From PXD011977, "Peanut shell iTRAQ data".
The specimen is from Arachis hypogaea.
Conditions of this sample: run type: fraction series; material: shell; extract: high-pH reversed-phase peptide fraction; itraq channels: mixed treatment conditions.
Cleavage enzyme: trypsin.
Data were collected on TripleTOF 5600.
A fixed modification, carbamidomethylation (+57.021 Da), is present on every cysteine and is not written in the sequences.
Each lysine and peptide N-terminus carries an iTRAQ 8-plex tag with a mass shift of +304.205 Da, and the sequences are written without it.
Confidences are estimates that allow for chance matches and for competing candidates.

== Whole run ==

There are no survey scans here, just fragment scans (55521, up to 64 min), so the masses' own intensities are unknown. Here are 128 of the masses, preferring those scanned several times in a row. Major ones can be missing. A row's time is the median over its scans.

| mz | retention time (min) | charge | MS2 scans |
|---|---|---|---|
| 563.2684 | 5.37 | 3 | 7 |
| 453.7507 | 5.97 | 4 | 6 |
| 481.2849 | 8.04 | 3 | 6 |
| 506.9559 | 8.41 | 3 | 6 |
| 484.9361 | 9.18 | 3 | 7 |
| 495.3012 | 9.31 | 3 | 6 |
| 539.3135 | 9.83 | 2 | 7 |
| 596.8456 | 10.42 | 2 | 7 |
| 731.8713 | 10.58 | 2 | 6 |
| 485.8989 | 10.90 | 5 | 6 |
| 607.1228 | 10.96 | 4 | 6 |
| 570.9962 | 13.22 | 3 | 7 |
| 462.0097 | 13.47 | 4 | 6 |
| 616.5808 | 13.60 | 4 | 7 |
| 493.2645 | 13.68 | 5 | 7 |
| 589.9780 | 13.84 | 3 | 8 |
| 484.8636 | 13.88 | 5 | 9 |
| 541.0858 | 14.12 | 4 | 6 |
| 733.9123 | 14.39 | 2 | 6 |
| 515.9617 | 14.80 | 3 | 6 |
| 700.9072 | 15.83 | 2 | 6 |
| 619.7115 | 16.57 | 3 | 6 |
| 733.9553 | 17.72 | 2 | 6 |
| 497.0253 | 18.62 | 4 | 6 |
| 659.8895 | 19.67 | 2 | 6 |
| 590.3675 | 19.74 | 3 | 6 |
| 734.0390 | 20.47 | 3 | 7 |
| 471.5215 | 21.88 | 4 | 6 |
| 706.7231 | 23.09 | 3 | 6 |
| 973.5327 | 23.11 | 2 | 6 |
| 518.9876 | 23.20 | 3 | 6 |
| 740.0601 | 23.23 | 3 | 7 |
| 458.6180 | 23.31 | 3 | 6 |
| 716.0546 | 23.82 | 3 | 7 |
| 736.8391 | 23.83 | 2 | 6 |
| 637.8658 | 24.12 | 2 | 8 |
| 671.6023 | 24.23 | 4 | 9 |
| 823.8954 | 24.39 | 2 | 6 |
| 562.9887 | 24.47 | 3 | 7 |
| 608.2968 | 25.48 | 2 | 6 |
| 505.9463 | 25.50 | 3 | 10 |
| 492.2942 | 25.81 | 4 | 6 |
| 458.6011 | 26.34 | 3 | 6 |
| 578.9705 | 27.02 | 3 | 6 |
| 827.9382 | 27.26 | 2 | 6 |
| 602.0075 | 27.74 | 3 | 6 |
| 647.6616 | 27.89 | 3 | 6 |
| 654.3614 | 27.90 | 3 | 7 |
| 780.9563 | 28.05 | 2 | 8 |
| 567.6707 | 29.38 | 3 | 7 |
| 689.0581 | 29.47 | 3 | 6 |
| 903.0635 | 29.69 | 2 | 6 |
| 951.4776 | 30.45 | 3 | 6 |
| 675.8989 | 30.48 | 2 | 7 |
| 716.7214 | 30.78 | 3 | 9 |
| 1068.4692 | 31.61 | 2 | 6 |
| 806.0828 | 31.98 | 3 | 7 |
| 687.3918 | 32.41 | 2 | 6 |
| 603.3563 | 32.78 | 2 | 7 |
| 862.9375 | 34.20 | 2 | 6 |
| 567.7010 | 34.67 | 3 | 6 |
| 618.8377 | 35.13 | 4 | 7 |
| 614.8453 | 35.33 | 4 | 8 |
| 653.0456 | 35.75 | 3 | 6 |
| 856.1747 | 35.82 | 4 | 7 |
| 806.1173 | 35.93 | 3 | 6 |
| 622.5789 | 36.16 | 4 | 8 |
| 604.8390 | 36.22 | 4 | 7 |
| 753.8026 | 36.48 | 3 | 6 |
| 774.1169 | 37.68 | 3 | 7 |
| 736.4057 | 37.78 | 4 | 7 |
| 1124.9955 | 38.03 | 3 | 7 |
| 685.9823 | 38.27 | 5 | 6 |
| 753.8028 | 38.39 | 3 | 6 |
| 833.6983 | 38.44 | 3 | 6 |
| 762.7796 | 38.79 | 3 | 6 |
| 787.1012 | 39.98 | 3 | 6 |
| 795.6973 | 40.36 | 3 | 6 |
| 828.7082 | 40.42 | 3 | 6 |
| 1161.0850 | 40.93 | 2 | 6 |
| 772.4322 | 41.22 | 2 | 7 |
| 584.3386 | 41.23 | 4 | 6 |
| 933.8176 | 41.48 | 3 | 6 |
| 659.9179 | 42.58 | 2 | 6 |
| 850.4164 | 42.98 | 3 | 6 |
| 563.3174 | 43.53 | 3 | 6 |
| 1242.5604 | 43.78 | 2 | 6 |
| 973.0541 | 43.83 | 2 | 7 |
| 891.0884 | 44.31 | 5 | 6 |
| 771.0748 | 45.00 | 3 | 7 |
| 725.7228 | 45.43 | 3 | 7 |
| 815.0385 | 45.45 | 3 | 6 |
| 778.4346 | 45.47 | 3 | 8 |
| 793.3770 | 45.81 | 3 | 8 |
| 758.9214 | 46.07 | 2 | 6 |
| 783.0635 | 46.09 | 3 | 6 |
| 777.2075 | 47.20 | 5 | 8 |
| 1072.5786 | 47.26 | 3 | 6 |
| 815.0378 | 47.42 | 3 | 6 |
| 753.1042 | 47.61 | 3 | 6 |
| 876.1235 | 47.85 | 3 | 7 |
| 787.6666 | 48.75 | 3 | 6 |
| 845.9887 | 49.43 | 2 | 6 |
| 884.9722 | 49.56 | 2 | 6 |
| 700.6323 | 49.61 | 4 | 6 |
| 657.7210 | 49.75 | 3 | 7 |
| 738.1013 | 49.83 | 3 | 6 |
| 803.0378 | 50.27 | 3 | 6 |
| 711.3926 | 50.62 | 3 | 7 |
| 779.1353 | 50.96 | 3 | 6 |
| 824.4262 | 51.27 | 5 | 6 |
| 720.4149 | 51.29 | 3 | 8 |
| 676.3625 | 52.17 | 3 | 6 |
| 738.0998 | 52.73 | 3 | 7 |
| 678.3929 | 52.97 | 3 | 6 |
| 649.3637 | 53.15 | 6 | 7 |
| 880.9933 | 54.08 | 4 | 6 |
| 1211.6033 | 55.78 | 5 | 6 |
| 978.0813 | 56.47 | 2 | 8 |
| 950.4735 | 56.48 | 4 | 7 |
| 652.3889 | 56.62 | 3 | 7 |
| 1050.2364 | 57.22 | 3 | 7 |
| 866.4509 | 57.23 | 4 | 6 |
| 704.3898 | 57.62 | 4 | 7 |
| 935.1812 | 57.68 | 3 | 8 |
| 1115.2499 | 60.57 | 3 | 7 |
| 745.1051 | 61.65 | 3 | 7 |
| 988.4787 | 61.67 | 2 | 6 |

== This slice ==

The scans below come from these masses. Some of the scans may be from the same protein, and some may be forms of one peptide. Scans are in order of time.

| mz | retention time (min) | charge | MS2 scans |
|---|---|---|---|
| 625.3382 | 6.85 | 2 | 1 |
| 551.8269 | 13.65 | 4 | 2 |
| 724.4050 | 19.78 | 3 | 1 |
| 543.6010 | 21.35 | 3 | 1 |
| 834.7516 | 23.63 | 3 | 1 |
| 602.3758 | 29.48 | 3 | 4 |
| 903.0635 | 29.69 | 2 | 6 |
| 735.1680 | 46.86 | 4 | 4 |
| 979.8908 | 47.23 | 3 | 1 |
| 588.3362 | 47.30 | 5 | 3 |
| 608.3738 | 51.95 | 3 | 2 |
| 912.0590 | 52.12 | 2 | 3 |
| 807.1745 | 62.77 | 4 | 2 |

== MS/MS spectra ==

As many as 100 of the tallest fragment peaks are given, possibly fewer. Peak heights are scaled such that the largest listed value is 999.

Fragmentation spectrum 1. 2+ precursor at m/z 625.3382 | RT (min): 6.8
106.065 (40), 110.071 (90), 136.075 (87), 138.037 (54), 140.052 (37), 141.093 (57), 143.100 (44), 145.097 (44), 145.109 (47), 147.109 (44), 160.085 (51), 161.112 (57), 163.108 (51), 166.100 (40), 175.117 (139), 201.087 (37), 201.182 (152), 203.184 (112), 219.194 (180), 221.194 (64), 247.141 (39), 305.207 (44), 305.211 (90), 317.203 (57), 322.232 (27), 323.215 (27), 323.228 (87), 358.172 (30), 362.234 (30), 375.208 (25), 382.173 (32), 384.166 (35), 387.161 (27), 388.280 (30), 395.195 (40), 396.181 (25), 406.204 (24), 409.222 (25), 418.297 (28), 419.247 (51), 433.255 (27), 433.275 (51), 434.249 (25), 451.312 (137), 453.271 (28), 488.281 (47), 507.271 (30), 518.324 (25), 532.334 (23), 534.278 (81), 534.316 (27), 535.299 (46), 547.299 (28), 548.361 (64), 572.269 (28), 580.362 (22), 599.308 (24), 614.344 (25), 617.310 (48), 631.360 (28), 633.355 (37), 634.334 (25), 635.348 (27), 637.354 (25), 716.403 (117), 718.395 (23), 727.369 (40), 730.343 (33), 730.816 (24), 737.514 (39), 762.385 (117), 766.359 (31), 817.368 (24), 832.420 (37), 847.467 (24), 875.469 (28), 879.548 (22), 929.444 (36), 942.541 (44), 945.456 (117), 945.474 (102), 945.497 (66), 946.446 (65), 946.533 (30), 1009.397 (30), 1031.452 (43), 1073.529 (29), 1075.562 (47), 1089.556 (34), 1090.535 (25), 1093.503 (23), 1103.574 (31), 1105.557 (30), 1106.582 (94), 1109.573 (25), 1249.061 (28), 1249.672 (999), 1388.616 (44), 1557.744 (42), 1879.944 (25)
Peak annotations: 175.117: y1 +R, 488.281: y4 +IAE, 716.403: y6 +VE, 362.234: b1 +G, 534.278: b3 +GD, 633.355: b4 +V, 762.385: b5 +E, 875.469: b6 +I, 946.533: b7 +A, 1075.562: b8 +E, 358.172: y3-17, 599.308: y5-18, 1249.672: prec, 305.211: tag ion
Top hit: GGDVEIAER (prob. 0.90)
Protein: Presenilin (Ahy_B06g083865, A0A444YQJ6)

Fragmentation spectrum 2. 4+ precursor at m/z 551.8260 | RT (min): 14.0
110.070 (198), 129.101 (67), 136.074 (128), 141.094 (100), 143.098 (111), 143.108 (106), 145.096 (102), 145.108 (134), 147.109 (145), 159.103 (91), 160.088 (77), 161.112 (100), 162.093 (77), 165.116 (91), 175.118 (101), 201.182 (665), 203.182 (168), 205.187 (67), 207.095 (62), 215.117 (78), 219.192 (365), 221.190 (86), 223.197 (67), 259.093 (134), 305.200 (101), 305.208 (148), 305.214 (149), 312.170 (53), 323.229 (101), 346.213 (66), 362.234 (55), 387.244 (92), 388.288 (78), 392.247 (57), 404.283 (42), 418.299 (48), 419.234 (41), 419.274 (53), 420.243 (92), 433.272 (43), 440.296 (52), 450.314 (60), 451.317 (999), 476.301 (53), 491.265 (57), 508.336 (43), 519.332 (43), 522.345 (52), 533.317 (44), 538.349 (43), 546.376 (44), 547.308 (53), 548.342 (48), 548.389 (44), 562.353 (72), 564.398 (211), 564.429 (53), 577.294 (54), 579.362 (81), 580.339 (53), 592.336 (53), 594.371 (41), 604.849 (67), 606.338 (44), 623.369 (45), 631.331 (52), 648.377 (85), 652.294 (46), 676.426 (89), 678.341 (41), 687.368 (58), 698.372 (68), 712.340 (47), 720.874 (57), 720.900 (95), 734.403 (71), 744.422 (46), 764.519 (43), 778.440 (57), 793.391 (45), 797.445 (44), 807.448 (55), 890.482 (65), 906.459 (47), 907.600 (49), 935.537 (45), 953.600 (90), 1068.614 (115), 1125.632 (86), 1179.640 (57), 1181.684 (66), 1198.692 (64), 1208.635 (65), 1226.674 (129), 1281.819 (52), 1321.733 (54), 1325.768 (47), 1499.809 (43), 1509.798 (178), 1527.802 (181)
Peak annotations: 451.317: y1 +K, 564.398: y2 +L, 764.519: y4 +SL, 392.247: b1 +S, 953.600: b3 +KE, 1068.614: b4 +N[Deamidated], 1125.632: b5 +G, 1226.674: b6 +T, 1325.768: b7 +V, 720.900: b8^2+ +D, 1527.802: b9 +S, 604.849: b6-18^2+, 1509.798: b9-18, 1198.692: a6, 1499.809: a9, 734.403: KEN[Deamidated]G internal, 305.214: tag ion
Top hit: SKEN[Deamidated]GTVDSLLK (prob. 0.98)
Protein: Rho-N domain-containing protein 1 (DS421_19g640630, A0A6B9V4V0)

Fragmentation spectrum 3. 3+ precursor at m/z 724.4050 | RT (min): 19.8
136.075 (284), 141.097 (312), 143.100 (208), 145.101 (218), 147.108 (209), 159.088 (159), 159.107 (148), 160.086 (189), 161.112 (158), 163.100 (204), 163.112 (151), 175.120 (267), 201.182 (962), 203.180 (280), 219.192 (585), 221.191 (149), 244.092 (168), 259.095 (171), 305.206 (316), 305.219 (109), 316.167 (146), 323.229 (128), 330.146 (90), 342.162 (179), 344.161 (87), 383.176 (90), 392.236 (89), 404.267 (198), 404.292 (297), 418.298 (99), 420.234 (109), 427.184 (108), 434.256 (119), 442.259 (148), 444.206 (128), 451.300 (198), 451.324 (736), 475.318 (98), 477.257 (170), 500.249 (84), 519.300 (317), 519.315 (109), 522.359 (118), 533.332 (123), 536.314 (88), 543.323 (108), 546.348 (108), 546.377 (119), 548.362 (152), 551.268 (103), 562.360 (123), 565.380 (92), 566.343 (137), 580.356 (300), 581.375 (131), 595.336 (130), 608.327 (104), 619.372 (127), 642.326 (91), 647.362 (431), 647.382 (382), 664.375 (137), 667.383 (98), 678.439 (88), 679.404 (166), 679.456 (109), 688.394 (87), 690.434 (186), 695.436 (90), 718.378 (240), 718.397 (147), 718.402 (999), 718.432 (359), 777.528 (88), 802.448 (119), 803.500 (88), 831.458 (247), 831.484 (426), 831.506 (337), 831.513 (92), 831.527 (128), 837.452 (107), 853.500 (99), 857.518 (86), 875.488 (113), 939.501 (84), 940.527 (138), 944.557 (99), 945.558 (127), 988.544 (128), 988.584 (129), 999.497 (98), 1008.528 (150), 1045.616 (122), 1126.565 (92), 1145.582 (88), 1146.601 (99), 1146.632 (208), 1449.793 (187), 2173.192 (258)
Peak annotations: 451.324: y1 +K, 580.356: y2 +E, 853.500: y5 +SSV, 940.527: y6 +S, 519.315: b2 +VD, 647.362: b3 +Q, 718.402: b4 +A, 831.484: b5 +I, 944.557: b6 +L, 1045.616: b7 +T, 562.360: y2-18, 619.372: a3
Top hit: VDQAILTGESSSVEK (prob. 0.99)
Protein: Calcium-transporting ATPase (Ahy_A07g033146, A0A445C8B9)

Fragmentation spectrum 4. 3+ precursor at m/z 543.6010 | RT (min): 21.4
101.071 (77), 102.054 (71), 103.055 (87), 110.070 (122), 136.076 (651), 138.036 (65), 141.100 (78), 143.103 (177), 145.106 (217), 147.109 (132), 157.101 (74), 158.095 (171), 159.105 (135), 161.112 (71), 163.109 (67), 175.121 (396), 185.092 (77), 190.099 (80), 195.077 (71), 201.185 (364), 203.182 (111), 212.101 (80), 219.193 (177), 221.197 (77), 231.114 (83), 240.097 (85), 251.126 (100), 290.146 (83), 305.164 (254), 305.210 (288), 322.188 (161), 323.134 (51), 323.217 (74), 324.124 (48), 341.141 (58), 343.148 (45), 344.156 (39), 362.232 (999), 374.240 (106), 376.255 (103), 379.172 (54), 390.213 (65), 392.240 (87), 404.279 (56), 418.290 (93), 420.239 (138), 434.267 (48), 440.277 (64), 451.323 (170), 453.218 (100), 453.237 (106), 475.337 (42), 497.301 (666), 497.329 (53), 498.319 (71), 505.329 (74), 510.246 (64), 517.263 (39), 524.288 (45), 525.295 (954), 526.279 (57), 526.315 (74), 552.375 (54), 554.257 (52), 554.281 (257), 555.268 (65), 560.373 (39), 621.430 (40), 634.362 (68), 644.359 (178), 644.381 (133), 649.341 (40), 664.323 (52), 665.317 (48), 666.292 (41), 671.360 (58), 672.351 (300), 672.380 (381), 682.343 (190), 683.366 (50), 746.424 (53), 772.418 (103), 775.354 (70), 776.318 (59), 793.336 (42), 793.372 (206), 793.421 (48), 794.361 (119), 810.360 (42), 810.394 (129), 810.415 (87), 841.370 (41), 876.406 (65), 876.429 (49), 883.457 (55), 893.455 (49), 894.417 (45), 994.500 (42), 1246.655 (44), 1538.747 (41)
Peak annotations: 175.121: y1 +R, 322.188: y2 +F, 453.237: y3 +M, 554.281: y4 +T, 682.343: y5 +Q, 810.394: y6 +Q, 362.232: b1 +G, 525.295: b2 +Y, 672.380: b3 +F, 158.095: y1-17, 305.164: y2-17, 664.323: y5-18, 665.317: y5-17, 793.372: y6-17, 497.301: a2, 644.381: a3, 101.071: imm(Q), 136.076: imm(Y)
Top hit: GYFM[Oxidation]QQTMFR (prob. 0.99)
Protein: Lactoylglutathione lyase (Ahy_A03g016950, A0A445E4T5)

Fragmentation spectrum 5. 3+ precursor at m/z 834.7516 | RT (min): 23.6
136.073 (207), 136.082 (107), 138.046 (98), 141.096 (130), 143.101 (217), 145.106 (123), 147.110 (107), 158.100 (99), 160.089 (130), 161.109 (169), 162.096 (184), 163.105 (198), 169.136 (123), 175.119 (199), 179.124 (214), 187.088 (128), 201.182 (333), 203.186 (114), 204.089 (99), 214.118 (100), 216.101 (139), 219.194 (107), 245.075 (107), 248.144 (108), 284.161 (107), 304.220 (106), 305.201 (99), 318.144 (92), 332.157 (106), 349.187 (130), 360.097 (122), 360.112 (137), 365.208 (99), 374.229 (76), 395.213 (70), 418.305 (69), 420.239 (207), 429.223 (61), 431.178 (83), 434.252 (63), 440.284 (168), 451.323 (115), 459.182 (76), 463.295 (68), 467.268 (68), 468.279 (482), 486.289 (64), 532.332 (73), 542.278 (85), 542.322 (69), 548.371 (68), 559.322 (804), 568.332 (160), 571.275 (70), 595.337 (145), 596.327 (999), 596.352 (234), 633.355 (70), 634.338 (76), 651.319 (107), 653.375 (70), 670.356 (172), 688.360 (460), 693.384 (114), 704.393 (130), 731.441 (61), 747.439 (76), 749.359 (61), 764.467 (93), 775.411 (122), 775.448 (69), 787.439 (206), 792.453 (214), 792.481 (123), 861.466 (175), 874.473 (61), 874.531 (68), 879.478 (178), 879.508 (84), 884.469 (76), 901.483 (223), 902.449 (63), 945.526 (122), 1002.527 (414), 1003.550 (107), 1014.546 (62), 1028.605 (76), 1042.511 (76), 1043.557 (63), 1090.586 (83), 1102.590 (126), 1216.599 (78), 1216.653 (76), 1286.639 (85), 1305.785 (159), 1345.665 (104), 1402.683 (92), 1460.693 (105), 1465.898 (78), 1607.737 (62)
Peak annotations: 175.119: y1 +R, 349.187: y3 +SS, 559.322: y5 +PL, 688.360: y6 +E, 787.439: y7 +V, 901.483: y8 +N, 1002.527: y9 +T, 1216.599: y11 +DV, 1345.665: y12 +E, 1460.693: y13 +N[Deamidated], 468.279: b1 +Y, 596.327: b2 +Q, 693.384: b3 +P, 792.453: b4 +V, 879.478: b5 +S, 1286.639: b8 +YN[Deamidated]E, 332.157: y3-17, 670.356: y6-18, 861.466: b5-18, 440.284: a1, 568.332: a2, 764.467: a4, 214.118: NV internal, 216.101: TN internal, 284.161: PVS internal, 136.073: imm(Y)
Top hit: YQPVSYN[Deamidated]EDVTNVEPLSSR (prob. 0.95)
Protein: Rho-N domain-containing protein 1 (DS421_19g640630, A0A6B9V4V0)

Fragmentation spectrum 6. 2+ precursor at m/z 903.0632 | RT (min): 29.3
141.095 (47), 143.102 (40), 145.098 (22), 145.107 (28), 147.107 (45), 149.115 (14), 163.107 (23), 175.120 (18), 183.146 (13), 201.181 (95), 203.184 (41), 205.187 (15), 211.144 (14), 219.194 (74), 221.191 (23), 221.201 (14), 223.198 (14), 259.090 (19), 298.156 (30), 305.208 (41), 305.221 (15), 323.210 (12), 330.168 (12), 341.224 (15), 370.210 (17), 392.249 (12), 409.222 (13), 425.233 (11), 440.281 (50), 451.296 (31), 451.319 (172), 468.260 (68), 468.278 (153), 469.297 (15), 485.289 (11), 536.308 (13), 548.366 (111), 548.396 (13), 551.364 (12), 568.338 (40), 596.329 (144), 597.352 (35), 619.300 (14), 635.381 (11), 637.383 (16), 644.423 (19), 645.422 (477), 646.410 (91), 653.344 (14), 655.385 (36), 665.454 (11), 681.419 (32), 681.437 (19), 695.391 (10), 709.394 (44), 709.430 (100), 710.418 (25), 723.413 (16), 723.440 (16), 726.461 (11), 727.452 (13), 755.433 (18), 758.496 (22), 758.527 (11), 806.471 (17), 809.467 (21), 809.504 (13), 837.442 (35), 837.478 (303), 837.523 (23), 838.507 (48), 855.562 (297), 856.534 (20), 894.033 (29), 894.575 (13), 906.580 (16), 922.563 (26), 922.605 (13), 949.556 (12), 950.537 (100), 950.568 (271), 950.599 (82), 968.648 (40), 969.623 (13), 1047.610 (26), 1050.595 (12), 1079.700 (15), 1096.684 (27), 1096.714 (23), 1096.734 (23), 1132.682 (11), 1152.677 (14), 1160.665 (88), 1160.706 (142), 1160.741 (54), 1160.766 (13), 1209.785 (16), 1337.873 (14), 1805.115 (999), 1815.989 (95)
Peak annotations: 451.319: y1 +K, 548.366: y2 +P, 645.422: y3 +P, 758.496: y4 +L, 855.562: y5 +P, 968.648: y6 +I, 1096.714: y7 +Q, 1209.785: y8 +I, 468.278: b1 +Y, 596.329: b2 +Q, 709.430: b3 +I, 837.478: b4 +Q, 950.568: b5 +I, 1047.610: b6 +P, 1160.706: b7 +L, 440.281: a1, 568.338: a2, 681.419: a3, 922.563: a5, 1805.115: prec, 211.144: IP internal, 370.210: QIQ internal
Top hit: YQIQIPLPPK (prob. 0.99)
Protein: AAA+ ATPase domain-containing protein (Ahy_B06g081658, A0A444YLN0)

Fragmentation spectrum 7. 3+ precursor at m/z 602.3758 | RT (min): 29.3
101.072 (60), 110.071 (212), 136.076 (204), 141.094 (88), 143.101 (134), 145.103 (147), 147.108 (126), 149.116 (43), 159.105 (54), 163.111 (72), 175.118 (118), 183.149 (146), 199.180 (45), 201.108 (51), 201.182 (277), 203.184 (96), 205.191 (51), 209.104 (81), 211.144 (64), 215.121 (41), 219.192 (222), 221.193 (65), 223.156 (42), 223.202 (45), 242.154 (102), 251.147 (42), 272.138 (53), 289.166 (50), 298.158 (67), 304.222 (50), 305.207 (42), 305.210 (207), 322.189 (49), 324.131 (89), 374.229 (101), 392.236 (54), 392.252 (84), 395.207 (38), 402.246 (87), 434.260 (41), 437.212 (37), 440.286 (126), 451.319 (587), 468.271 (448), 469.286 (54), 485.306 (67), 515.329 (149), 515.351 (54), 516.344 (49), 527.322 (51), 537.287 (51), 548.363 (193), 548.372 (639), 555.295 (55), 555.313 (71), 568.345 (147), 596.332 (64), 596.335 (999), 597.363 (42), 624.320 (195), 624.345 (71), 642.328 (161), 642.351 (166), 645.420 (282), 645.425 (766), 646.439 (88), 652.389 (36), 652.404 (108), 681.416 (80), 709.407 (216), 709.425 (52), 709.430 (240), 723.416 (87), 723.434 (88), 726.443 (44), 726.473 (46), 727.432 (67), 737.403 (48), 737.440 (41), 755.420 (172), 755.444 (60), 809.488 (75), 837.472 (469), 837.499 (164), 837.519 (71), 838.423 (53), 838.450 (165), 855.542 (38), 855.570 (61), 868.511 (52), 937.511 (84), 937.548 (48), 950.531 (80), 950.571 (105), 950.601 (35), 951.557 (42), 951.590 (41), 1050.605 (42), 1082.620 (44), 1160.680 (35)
Same neutral mass as scan 6, in a different charge state and at about the same time. Recurring here: that scan's b2, b3, b4, b5, y1, y2, y3 and y5.
Peak annotations: 451.319: y1 +K, 548.372: y2 +P, 645.425: y3 +P, 855.570: y5 +PL, 468.271: b1 +Y, 596.335: b2 +Q, 709.425: b3 +I, 837.472: b4 +Q, 950.571: b5 +I, 1160.680: b7 +PL, 440.286: a1, 568.345: a2, 681.416: a3, 809.488: a4, 101.072: imm(Q), 136.076: imm(Y)
Top hit: YQIQIPLPPK (prob. 0.99)
Protein: AAA+ ATPase domain-containing protein (Ahy_B06g081658, A0A444YLN0)

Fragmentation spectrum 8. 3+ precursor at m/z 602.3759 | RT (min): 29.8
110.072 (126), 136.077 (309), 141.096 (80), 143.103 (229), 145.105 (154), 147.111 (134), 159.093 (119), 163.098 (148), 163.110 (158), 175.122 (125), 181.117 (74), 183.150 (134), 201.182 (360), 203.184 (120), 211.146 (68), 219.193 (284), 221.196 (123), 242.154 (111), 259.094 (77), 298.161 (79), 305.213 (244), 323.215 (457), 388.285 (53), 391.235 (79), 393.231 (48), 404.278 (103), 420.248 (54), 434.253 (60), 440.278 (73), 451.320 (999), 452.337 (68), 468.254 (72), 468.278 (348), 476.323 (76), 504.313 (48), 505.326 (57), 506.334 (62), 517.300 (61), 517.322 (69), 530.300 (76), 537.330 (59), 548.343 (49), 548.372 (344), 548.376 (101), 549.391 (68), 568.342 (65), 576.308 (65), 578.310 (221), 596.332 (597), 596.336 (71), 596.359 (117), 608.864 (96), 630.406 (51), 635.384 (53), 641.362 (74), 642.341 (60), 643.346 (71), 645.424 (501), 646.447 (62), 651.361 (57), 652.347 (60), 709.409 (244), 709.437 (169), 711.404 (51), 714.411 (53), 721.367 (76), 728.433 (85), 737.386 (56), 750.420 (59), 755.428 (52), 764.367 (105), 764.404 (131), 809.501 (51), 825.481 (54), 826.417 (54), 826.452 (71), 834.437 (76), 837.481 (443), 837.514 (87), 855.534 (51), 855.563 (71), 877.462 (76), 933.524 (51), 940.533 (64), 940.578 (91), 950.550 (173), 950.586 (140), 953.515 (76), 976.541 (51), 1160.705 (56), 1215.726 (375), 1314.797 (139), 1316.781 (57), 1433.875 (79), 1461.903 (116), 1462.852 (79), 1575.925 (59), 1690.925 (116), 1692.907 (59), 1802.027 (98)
Same precursor as scan 7 and at about the same time. Shared peaks include that scan's b1, b2, b4, b7, y1, y2, y3 and y5.
Peak annotations: 451.320: y1 +K, 548.372: y2 +P, 645.424: y3 +P, 323.215: y3^2+, 855.563: y5 +PL, 468.278: b1 +Y, 596.336: b2 +Q, 837.481: b4 +IQ, 1160.705: b7 +IPL, 440.278: a1, 568.342: a2, 136.077: imm(Y), 305.213: tag ion
Top hit: YQIQIPLPPK (prob. 0.99)
Protein: AAA+ ATPase domain-containing protein (Ahy_B06g081658, A0A444YLN0)

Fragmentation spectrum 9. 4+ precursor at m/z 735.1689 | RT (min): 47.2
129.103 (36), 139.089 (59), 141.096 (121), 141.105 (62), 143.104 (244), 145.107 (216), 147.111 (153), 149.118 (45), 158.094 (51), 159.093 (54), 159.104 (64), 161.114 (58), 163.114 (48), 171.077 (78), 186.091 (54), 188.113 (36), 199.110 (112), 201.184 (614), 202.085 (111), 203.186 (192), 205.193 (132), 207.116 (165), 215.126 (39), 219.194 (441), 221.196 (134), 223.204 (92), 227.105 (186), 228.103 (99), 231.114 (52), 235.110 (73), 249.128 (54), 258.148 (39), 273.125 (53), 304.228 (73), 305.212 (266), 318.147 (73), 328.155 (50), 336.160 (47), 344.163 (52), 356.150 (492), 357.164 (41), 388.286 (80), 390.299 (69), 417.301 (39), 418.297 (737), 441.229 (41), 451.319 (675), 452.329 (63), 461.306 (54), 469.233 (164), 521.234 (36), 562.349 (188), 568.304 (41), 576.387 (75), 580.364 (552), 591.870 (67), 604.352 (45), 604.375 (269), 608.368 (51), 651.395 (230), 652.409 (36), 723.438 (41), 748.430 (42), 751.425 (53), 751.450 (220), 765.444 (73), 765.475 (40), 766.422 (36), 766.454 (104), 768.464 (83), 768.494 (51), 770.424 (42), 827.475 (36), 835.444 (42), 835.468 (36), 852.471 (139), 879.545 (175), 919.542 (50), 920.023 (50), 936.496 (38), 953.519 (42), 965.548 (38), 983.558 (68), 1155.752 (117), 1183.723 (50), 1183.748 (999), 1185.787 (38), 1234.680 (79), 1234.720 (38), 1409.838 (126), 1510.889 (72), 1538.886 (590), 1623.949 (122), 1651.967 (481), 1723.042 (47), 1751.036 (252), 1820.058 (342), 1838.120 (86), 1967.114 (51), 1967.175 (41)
Peak annotations: 451.319: y1 +K, 580.364: y2 +E, 651.395: y3 +A, 765.444: y4 +N, 852.471: y5 +S, 953.519: y6 +T, 418.297: b1 +L, 604.375: b2 +W, 751.450: b3 +F, 1183.748: b4 +K, 1409.838: b6 +PE, 1538.886: b7 +E, 1651.967: b8 +L, 1751.036: b9 +V, 919.542: b10^2+ +S, 562.349: y2-18, 835.444: y5-17, 936.496: y6-17, 1820.058: b10-18, 1967.114: b11-18, 390.299: a1, 576.387: a2, 1155.752: a4, 1510.889: a7, 1723.042: a9, 227.105: PE internal, 235.110: SF internal, 469.233: PEEL internal, 766.454: WFK internal, 159.093: imm(W), 305.212: tag ion
Top hit: LWFKPEELVSFTSNAEK (prob. 0.99)
Protein: Nucleoside diphosphate kinase (Ahy_B03g064435, A0A444ZZK7)

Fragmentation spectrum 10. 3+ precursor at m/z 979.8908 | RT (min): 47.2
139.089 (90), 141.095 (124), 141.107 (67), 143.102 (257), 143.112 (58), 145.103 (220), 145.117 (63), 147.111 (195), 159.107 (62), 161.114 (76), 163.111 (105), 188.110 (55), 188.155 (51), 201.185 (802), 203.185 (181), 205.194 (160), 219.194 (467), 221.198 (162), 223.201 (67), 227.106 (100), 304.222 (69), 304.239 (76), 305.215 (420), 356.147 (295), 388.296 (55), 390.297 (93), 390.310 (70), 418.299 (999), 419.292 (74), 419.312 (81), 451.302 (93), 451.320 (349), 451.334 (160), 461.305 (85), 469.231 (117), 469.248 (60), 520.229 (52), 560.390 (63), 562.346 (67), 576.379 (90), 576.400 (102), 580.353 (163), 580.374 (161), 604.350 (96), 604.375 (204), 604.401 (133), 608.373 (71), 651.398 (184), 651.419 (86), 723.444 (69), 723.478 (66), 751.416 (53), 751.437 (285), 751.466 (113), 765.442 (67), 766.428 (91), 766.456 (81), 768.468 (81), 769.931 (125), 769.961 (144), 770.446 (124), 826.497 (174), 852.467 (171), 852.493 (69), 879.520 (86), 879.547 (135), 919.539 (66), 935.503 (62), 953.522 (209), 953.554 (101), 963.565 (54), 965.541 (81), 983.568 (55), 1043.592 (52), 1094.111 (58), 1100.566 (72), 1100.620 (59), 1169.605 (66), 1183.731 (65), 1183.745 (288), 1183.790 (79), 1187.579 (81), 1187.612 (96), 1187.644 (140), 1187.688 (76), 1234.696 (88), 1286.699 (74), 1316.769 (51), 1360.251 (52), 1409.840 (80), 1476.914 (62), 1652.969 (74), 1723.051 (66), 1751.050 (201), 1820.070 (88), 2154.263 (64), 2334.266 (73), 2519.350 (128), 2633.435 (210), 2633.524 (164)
The same neutral mass as scan 9, at another charge and at about the same time. The peaks in common include that scan's b9, b10^2+, y1, y2, y3, y4, y5 and y6.
Peak annotations: 451.320: y1 +K, 580.353: y2 +E, 651.398: y3 +A, 765.442: y4 +N, 852.467: y5 +S, 953.522: y6 +T, 1187.612: y8 +SF, 1286.699: y9 +V, 1094.111: y14^2+, 2334.266: y15 +F, 418.299: b1 +L, 604.375: b2 +W, 751.437: b3 +F, 1183.745: b4 +K, 1409.840: b6 +PE, 769.931: b7^2+ +E, 826.497: b8^2+ +L, 1751.050: b9 +V, 919.539: b10^2+ +S, 1043.592: b12^2+ +FT, 562.346: y2-18, 935.503: y6-18, 1169.605: y8-18, 1820.070: b10-18, 390.297: a1, 576.379: a2, 723.444: a3, 1723.051: a9, 356.147: PEE internal, 469.231: PEEL internal, 766.456: WFK internal, 305.215: tag ion
Top hit: LWFKPEELVSFTSNAEK (prob. 0.99)
Protein: Nucleoside diphosphate kinase (Ahy_B03g064435, A0A444ZZK7)

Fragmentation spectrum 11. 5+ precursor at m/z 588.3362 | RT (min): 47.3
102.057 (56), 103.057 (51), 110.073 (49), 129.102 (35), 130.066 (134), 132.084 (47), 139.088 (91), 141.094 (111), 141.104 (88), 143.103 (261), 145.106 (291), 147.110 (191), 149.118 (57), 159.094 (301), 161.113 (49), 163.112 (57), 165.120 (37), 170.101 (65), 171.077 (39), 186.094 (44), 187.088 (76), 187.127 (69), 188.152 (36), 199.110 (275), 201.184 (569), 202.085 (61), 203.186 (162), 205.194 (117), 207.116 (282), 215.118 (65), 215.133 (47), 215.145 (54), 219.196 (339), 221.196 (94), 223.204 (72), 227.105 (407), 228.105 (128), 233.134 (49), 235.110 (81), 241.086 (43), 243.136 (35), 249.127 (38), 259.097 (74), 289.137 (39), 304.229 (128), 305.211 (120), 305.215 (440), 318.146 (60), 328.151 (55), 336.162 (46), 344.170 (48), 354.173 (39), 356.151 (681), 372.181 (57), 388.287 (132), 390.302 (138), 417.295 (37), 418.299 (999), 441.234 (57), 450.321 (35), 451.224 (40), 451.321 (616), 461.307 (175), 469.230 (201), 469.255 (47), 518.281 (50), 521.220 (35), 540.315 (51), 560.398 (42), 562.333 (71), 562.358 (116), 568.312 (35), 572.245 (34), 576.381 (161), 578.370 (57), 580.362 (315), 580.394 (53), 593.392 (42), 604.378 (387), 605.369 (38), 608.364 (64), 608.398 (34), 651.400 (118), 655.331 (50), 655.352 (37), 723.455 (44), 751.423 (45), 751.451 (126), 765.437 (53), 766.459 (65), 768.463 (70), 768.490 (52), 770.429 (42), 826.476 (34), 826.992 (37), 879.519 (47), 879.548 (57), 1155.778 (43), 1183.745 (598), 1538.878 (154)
The same neutral mass as scan 9, in a different charge state and at about the same time. The peaks in common include scan 9's b2, b3, b4, b7, y1, y2, y3 and y4.
Peak annotations: 451.321: y1 +K, 580.362: y2 +E, 651.400: y3 +A, 765.437: y4 +N, 418.299: b1 +L, 604.378: b2 +W, 751.451: b3 +F, 1183.745: b4 +K, 1538.878: b7 +PEE, 826.476: b8^2+ +L, 562.358: y2-18, 390.302: a1, 576.381: a2, 723.455: a3, 469.230: PEEL internal, 655.331: PEELVS internal, 766.459: WFK internal, 102.057: imm(E), 159.094: imm(W), 305.215: tag ion
Top hit: LWFKPEELVSFTSNAEK (prob. 0.99)
Protein: Nucleoside diphosphate kinase (Ahy_B03g064435, A0A444ZZK7)

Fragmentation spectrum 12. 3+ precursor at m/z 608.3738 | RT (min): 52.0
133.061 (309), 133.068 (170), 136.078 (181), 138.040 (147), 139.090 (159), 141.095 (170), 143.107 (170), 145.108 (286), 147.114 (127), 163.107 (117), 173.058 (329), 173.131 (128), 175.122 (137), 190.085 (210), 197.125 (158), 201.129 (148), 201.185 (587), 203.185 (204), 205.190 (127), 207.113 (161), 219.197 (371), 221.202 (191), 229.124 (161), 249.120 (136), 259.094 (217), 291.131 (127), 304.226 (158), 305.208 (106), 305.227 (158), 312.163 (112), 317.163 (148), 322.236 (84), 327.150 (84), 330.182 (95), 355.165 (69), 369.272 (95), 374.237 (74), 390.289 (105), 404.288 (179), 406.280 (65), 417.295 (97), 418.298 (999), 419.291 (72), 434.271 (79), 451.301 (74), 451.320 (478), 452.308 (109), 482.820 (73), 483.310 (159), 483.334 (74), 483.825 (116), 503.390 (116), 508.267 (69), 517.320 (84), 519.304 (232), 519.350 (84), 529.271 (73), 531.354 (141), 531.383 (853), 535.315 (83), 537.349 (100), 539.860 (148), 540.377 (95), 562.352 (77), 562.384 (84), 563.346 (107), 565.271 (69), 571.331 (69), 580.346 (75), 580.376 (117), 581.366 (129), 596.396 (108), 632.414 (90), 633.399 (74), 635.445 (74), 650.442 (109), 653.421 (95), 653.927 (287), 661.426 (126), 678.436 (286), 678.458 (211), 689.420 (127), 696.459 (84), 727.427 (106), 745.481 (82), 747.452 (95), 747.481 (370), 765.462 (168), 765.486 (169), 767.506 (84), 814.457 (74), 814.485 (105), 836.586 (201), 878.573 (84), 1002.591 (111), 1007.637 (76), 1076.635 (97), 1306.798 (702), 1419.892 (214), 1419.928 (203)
Peak annotations: 133.061: y1 +N, 190.085: y2 +G, 291.131: y3 +T, 836.586: b2 +KV, 483.310: b3^2+ +E, 539.860: b4^2+ +L, 596.396: b5^2+ +L, 1306.798: b6 +D, 1419.892: b7 +L, 173.058: y2-17, 531.354: b4-17^2+
Top hit: KVELLDLLTGN (prob. 0.98)
Protein: Rho-N domain-containing protein 1 (DS421_19g640630, A0A6B9V4V0)

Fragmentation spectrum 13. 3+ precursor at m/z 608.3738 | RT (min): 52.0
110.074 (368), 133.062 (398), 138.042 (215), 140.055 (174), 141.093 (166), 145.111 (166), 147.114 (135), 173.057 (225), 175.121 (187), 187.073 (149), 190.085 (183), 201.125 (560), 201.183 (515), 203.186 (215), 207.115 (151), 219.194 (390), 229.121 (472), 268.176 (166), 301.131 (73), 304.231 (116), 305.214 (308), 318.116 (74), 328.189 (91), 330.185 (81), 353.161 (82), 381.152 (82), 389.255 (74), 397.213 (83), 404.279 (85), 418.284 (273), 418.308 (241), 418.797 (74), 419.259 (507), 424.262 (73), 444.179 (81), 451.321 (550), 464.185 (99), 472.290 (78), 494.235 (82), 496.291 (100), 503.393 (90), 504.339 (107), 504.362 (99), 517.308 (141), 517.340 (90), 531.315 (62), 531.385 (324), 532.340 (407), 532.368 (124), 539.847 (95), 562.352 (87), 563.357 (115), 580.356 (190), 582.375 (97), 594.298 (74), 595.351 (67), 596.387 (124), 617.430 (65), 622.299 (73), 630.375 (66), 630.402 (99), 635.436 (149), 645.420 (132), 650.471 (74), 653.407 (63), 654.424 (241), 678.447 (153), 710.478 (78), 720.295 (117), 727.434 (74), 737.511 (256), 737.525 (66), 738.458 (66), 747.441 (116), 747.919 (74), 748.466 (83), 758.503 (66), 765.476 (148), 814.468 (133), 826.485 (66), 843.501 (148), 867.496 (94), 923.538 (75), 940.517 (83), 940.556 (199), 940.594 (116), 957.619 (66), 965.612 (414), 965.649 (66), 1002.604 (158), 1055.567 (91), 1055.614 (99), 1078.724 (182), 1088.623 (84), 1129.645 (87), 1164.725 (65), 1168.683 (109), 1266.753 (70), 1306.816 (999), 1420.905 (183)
The same precursor as scan 12 and at about the same time. Recurring here: scan 12's b4^2+, b6, y1 and y2.
Peak annotations: 133.062: y1 +N, 190.085: y2 +G, 517.308: y5 +LLT, 737.511: b1 +K, 418.797: b2^2+ +V, 965.612: b3 +E, 1078.724: b4 +L, 539.847: b4^2+, 1306.816: b6 +LD, 173.057: y2-17, 758.503: b8-17^2+, 305.214: tag ion
Top hit: KVELLDLLTGN (prob. 0.95)
Protein: Rho-N domain-containing protein 1 (DS421_19g640630, A0A6B9V4V0)

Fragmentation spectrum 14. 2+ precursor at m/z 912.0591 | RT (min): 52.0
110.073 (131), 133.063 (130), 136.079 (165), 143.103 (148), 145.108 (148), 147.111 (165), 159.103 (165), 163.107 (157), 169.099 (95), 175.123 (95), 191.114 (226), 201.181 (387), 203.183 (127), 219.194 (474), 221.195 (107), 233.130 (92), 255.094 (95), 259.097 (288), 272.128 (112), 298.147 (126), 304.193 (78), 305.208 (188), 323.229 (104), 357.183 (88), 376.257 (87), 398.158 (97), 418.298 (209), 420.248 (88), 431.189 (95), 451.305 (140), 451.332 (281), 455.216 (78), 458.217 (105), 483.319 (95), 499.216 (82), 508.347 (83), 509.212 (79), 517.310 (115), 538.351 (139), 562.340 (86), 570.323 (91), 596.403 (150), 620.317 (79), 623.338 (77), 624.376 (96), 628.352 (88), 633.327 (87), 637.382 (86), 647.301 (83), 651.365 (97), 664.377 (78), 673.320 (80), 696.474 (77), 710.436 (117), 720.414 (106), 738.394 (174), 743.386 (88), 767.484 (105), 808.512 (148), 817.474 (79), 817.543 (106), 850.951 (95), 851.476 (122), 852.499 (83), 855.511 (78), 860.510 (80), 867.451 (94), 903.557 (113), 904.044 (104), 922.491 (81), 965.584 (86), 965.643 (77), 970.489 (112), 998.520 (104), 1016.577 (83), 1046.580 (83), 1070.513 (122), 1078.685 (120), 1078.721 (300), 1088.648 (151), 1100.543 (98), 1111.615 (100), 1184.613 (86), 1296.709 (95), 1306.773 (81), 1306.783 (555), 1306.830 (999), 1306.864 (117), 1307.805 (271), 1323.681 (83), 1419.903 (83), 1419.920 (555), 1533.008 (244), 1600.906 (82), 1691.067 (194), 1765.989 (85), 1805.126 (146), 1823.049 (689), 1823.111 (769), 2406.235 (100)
Same neutral mass as scan 12, at another charge and at about the same time. The peaks in common include that scan's b5^2+, b7 and y1.
Peak annotations: 133.063: y1 +N, 517.310: y5, 965.643: b3 +KVE, 1078.721: b4 +L, 596.403: b5^2+ +L, 1306.830: b6 +D, 1419.903: b7 +L, 1533.008: b8 +L, 817.543: b9^2+ +T, 1691.067: b10 +G, 808.512: b9-18^2+, 903.557: prec-17^2+
Top hit: KVELLDLLTGN (prob. 0.99)
Protein: Rho-N domain-containing protein 1 (DS421_19g640630, A0A6B9V4V0)

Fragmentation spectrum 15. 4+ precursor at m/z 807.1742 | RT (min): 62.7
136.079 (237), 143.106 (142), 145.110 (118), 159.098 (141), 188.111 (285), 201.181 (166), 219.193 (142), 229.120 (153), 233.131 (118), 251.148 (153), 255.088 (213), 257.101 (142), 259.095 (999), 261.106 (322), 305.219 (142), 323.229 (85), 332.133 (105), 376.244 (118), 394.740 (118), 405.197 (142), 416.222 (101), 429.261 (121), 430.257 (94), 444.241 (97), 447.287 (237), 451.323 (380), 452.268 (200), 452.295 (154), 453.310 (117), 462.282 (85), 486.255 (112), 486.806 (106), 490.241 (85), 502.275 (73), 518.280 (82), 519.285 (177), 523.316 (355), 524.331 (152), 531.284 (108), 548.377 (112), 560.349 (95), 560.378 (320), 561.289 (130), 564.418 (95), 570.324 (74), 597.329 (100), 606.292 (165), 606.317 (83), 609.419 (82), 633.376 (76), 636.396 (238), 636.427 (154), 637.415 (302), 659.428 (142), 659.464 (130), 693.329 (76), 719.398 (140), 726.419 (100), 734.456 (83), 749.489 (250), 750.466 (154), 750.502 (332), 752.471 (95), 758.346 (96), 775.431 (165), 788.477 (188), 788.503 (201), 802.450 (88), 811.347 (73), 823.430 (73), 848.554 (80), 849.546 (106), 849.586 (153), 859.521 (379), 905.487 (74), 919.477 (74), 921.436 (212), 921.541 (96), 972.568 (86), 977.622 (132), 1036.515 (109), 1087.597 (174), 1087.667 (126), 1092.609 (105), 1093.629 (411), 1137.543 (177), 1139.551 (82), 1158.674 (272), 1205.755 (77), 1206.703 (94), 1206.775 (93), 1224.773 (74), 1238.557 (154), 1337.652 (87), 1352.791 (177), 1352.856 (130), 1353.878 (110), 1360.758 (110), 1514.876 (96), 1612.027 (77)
Peak annotations: 606.292: y5, 921.436: y8 +DSL, 1238.557: y11 +TTD, 1337.652: y12 +V, 376.244: b1 +A, 447.287: b2 +A, 560.378: b3 +I, 659.428: b4 +V, 788.477: b5 +E, 859.521: b6 +A, 1158.674: b9 +IDA, 1360.758: b11 +MA, 444.241: y3-18
Top hit: AAIVEAIDAMAELGAGTVTTDDSLSGTWR (prob. 0.90)
Protein: Plastid lipid-associated protein/fibrillin conserved domain-containing protein (Ahy_A06g030044, A0A445CV10)

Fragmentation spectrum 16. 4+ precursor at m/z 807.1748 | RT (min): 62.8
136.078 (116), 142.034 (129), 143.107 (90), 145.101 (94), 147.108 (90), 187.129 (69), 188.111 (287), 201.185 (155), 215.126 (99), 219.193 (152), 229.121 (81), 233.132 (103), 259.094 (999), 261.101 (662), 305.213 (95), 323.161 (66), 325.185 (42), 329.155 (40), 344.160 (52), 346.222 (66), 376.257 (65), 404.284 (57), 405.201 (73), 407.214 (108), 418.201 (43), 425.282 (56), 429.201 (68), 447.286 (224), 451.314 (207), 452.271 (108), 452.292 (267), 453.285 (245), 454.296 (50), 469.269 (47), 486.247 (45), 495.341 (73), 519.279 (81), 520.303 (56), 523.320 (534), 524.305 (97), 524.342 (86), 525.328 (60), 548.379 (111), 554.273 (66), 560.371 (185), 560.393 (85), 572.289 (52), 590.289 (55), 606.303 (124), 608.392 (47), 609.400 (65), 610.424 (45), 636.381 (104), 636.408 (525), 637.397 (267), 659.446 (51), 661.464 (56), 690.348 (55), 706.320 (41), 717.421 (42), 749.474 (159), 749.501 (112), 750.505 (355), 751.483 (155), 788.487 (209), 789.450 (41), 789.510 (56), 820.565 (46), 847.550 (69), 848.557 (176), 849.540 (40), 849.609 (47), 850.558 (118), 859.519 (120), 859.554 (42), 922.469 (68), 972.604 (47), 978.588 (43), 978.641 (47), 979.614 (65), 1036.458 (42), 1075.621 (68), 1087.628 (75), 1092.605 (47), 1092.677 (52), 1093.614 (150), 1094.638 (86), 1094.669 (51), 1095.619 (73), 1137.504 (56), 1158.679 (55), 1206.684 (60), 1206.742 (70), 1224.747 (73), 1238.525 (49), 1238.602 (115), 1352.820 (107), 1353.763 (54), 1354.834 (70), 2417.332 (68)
The same precursor as scan 15 and at about the same time. Shared peaks include that scan's b2, b3, b5, b6, b9 and y5.
Peak annotations: 606.303: y5, 1036.458: y9, 1137.504: y10 +T, 376.257: b1 +A, 447.286: b2 +A, 560.371: b3 +I, 659.446: b4 +V, 788.487: b5 +E, 859.519: b6 +A, 972.604: b7 +I, 1087.628: b8 +D, 1158.679: b9 +A, 305.213: tag ion
Top hit: AAIVEAIDAMAELGAGTVTTDDSLSGTWR (prob. 0.90)
Protein: Plastid lipid-associated protein/fibrillin conserved domain-containing protein (Ahy_A06g030044, A0A445CV10)

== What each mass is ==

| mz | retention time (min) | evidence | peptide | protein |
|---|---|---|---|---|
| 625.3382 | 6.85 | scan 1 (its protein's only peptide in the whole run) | GGDVEIAER | Presenilin (A0A444YQJ6) (rests on one peptide) |
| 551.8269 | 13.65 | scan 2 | SKEN[Deamidated]GTVDSLLK | Rho-N domain-containing protein 1 (A0A6B9V4V0) |
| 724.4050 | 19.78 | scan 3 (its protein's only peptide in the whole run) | VDQAILTGESSSVEK | Calcium-transporting ATPase (A0A445C8B9) (rests on one peptide) |
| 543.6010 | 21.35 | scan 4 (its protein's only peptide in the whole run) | GYFM[Oxidation]QQTMFR | Lactoylglutathione lyase (A0A445E4T5) (rests on one peptide) |
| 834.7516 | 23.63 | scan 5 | YQPVSYN[Deamidated]EDVTNVEPLSSR | Rho-N domain-containing protein 1 (A0A6B9V4V0) |
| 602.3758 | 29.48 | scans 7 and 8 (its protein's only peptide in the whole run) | YQIQIPLPPK | AAA+ ATPase domain-containing protein (A0A444YLN0) (rests on one peptide) |
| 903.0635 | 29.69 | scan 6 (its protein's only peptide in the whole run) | YQIQIPLPPK | AAA+ ATPase domain-containing protein (A0A444YLN0) (rests on one peptide) |
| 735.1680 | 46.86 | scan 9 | LWFKPEELVSFTSNAEK | Nucleoside diphosphate kinase (A0A444ZZK7) |
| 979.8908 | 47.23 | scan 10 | LWFKPEELVSFTSNAEK | Nucleoside diphosphate kinase (A0A444ZZK7) |
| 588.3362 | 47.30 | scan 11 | LWFKPEELVSFTSNAEK | Nucleoside diphosphate kinase (A0A444ZZK7) |
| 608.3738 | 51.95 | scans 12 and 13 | KVELLDLLTGN | Rho-N domain-containing protein 1 (A0A6B9V4V0) |
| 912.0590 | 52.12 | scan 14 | KVELLDLLTGN | Rho-N domain-containing protein 1 (A0A6B9V4V0) |
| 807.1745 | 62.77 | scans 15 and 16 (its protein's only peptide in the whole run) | AAIVEAIDAMAELGAGTVTTDDSLSGTWR | Plastid lipid-associated protein/fibrillin conserved domain-containing protein (A0A445CV10) (rests on one peptide) |

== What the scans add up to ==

- Scans 2, 5, 12, 13 and 14: 3 peptides of Rho-N domain-containing protein 1 (DS421_19g640630, A0A6B9V4V0). These scans cover residues 145-156, 234-252 and 360-370 of its 370 residues.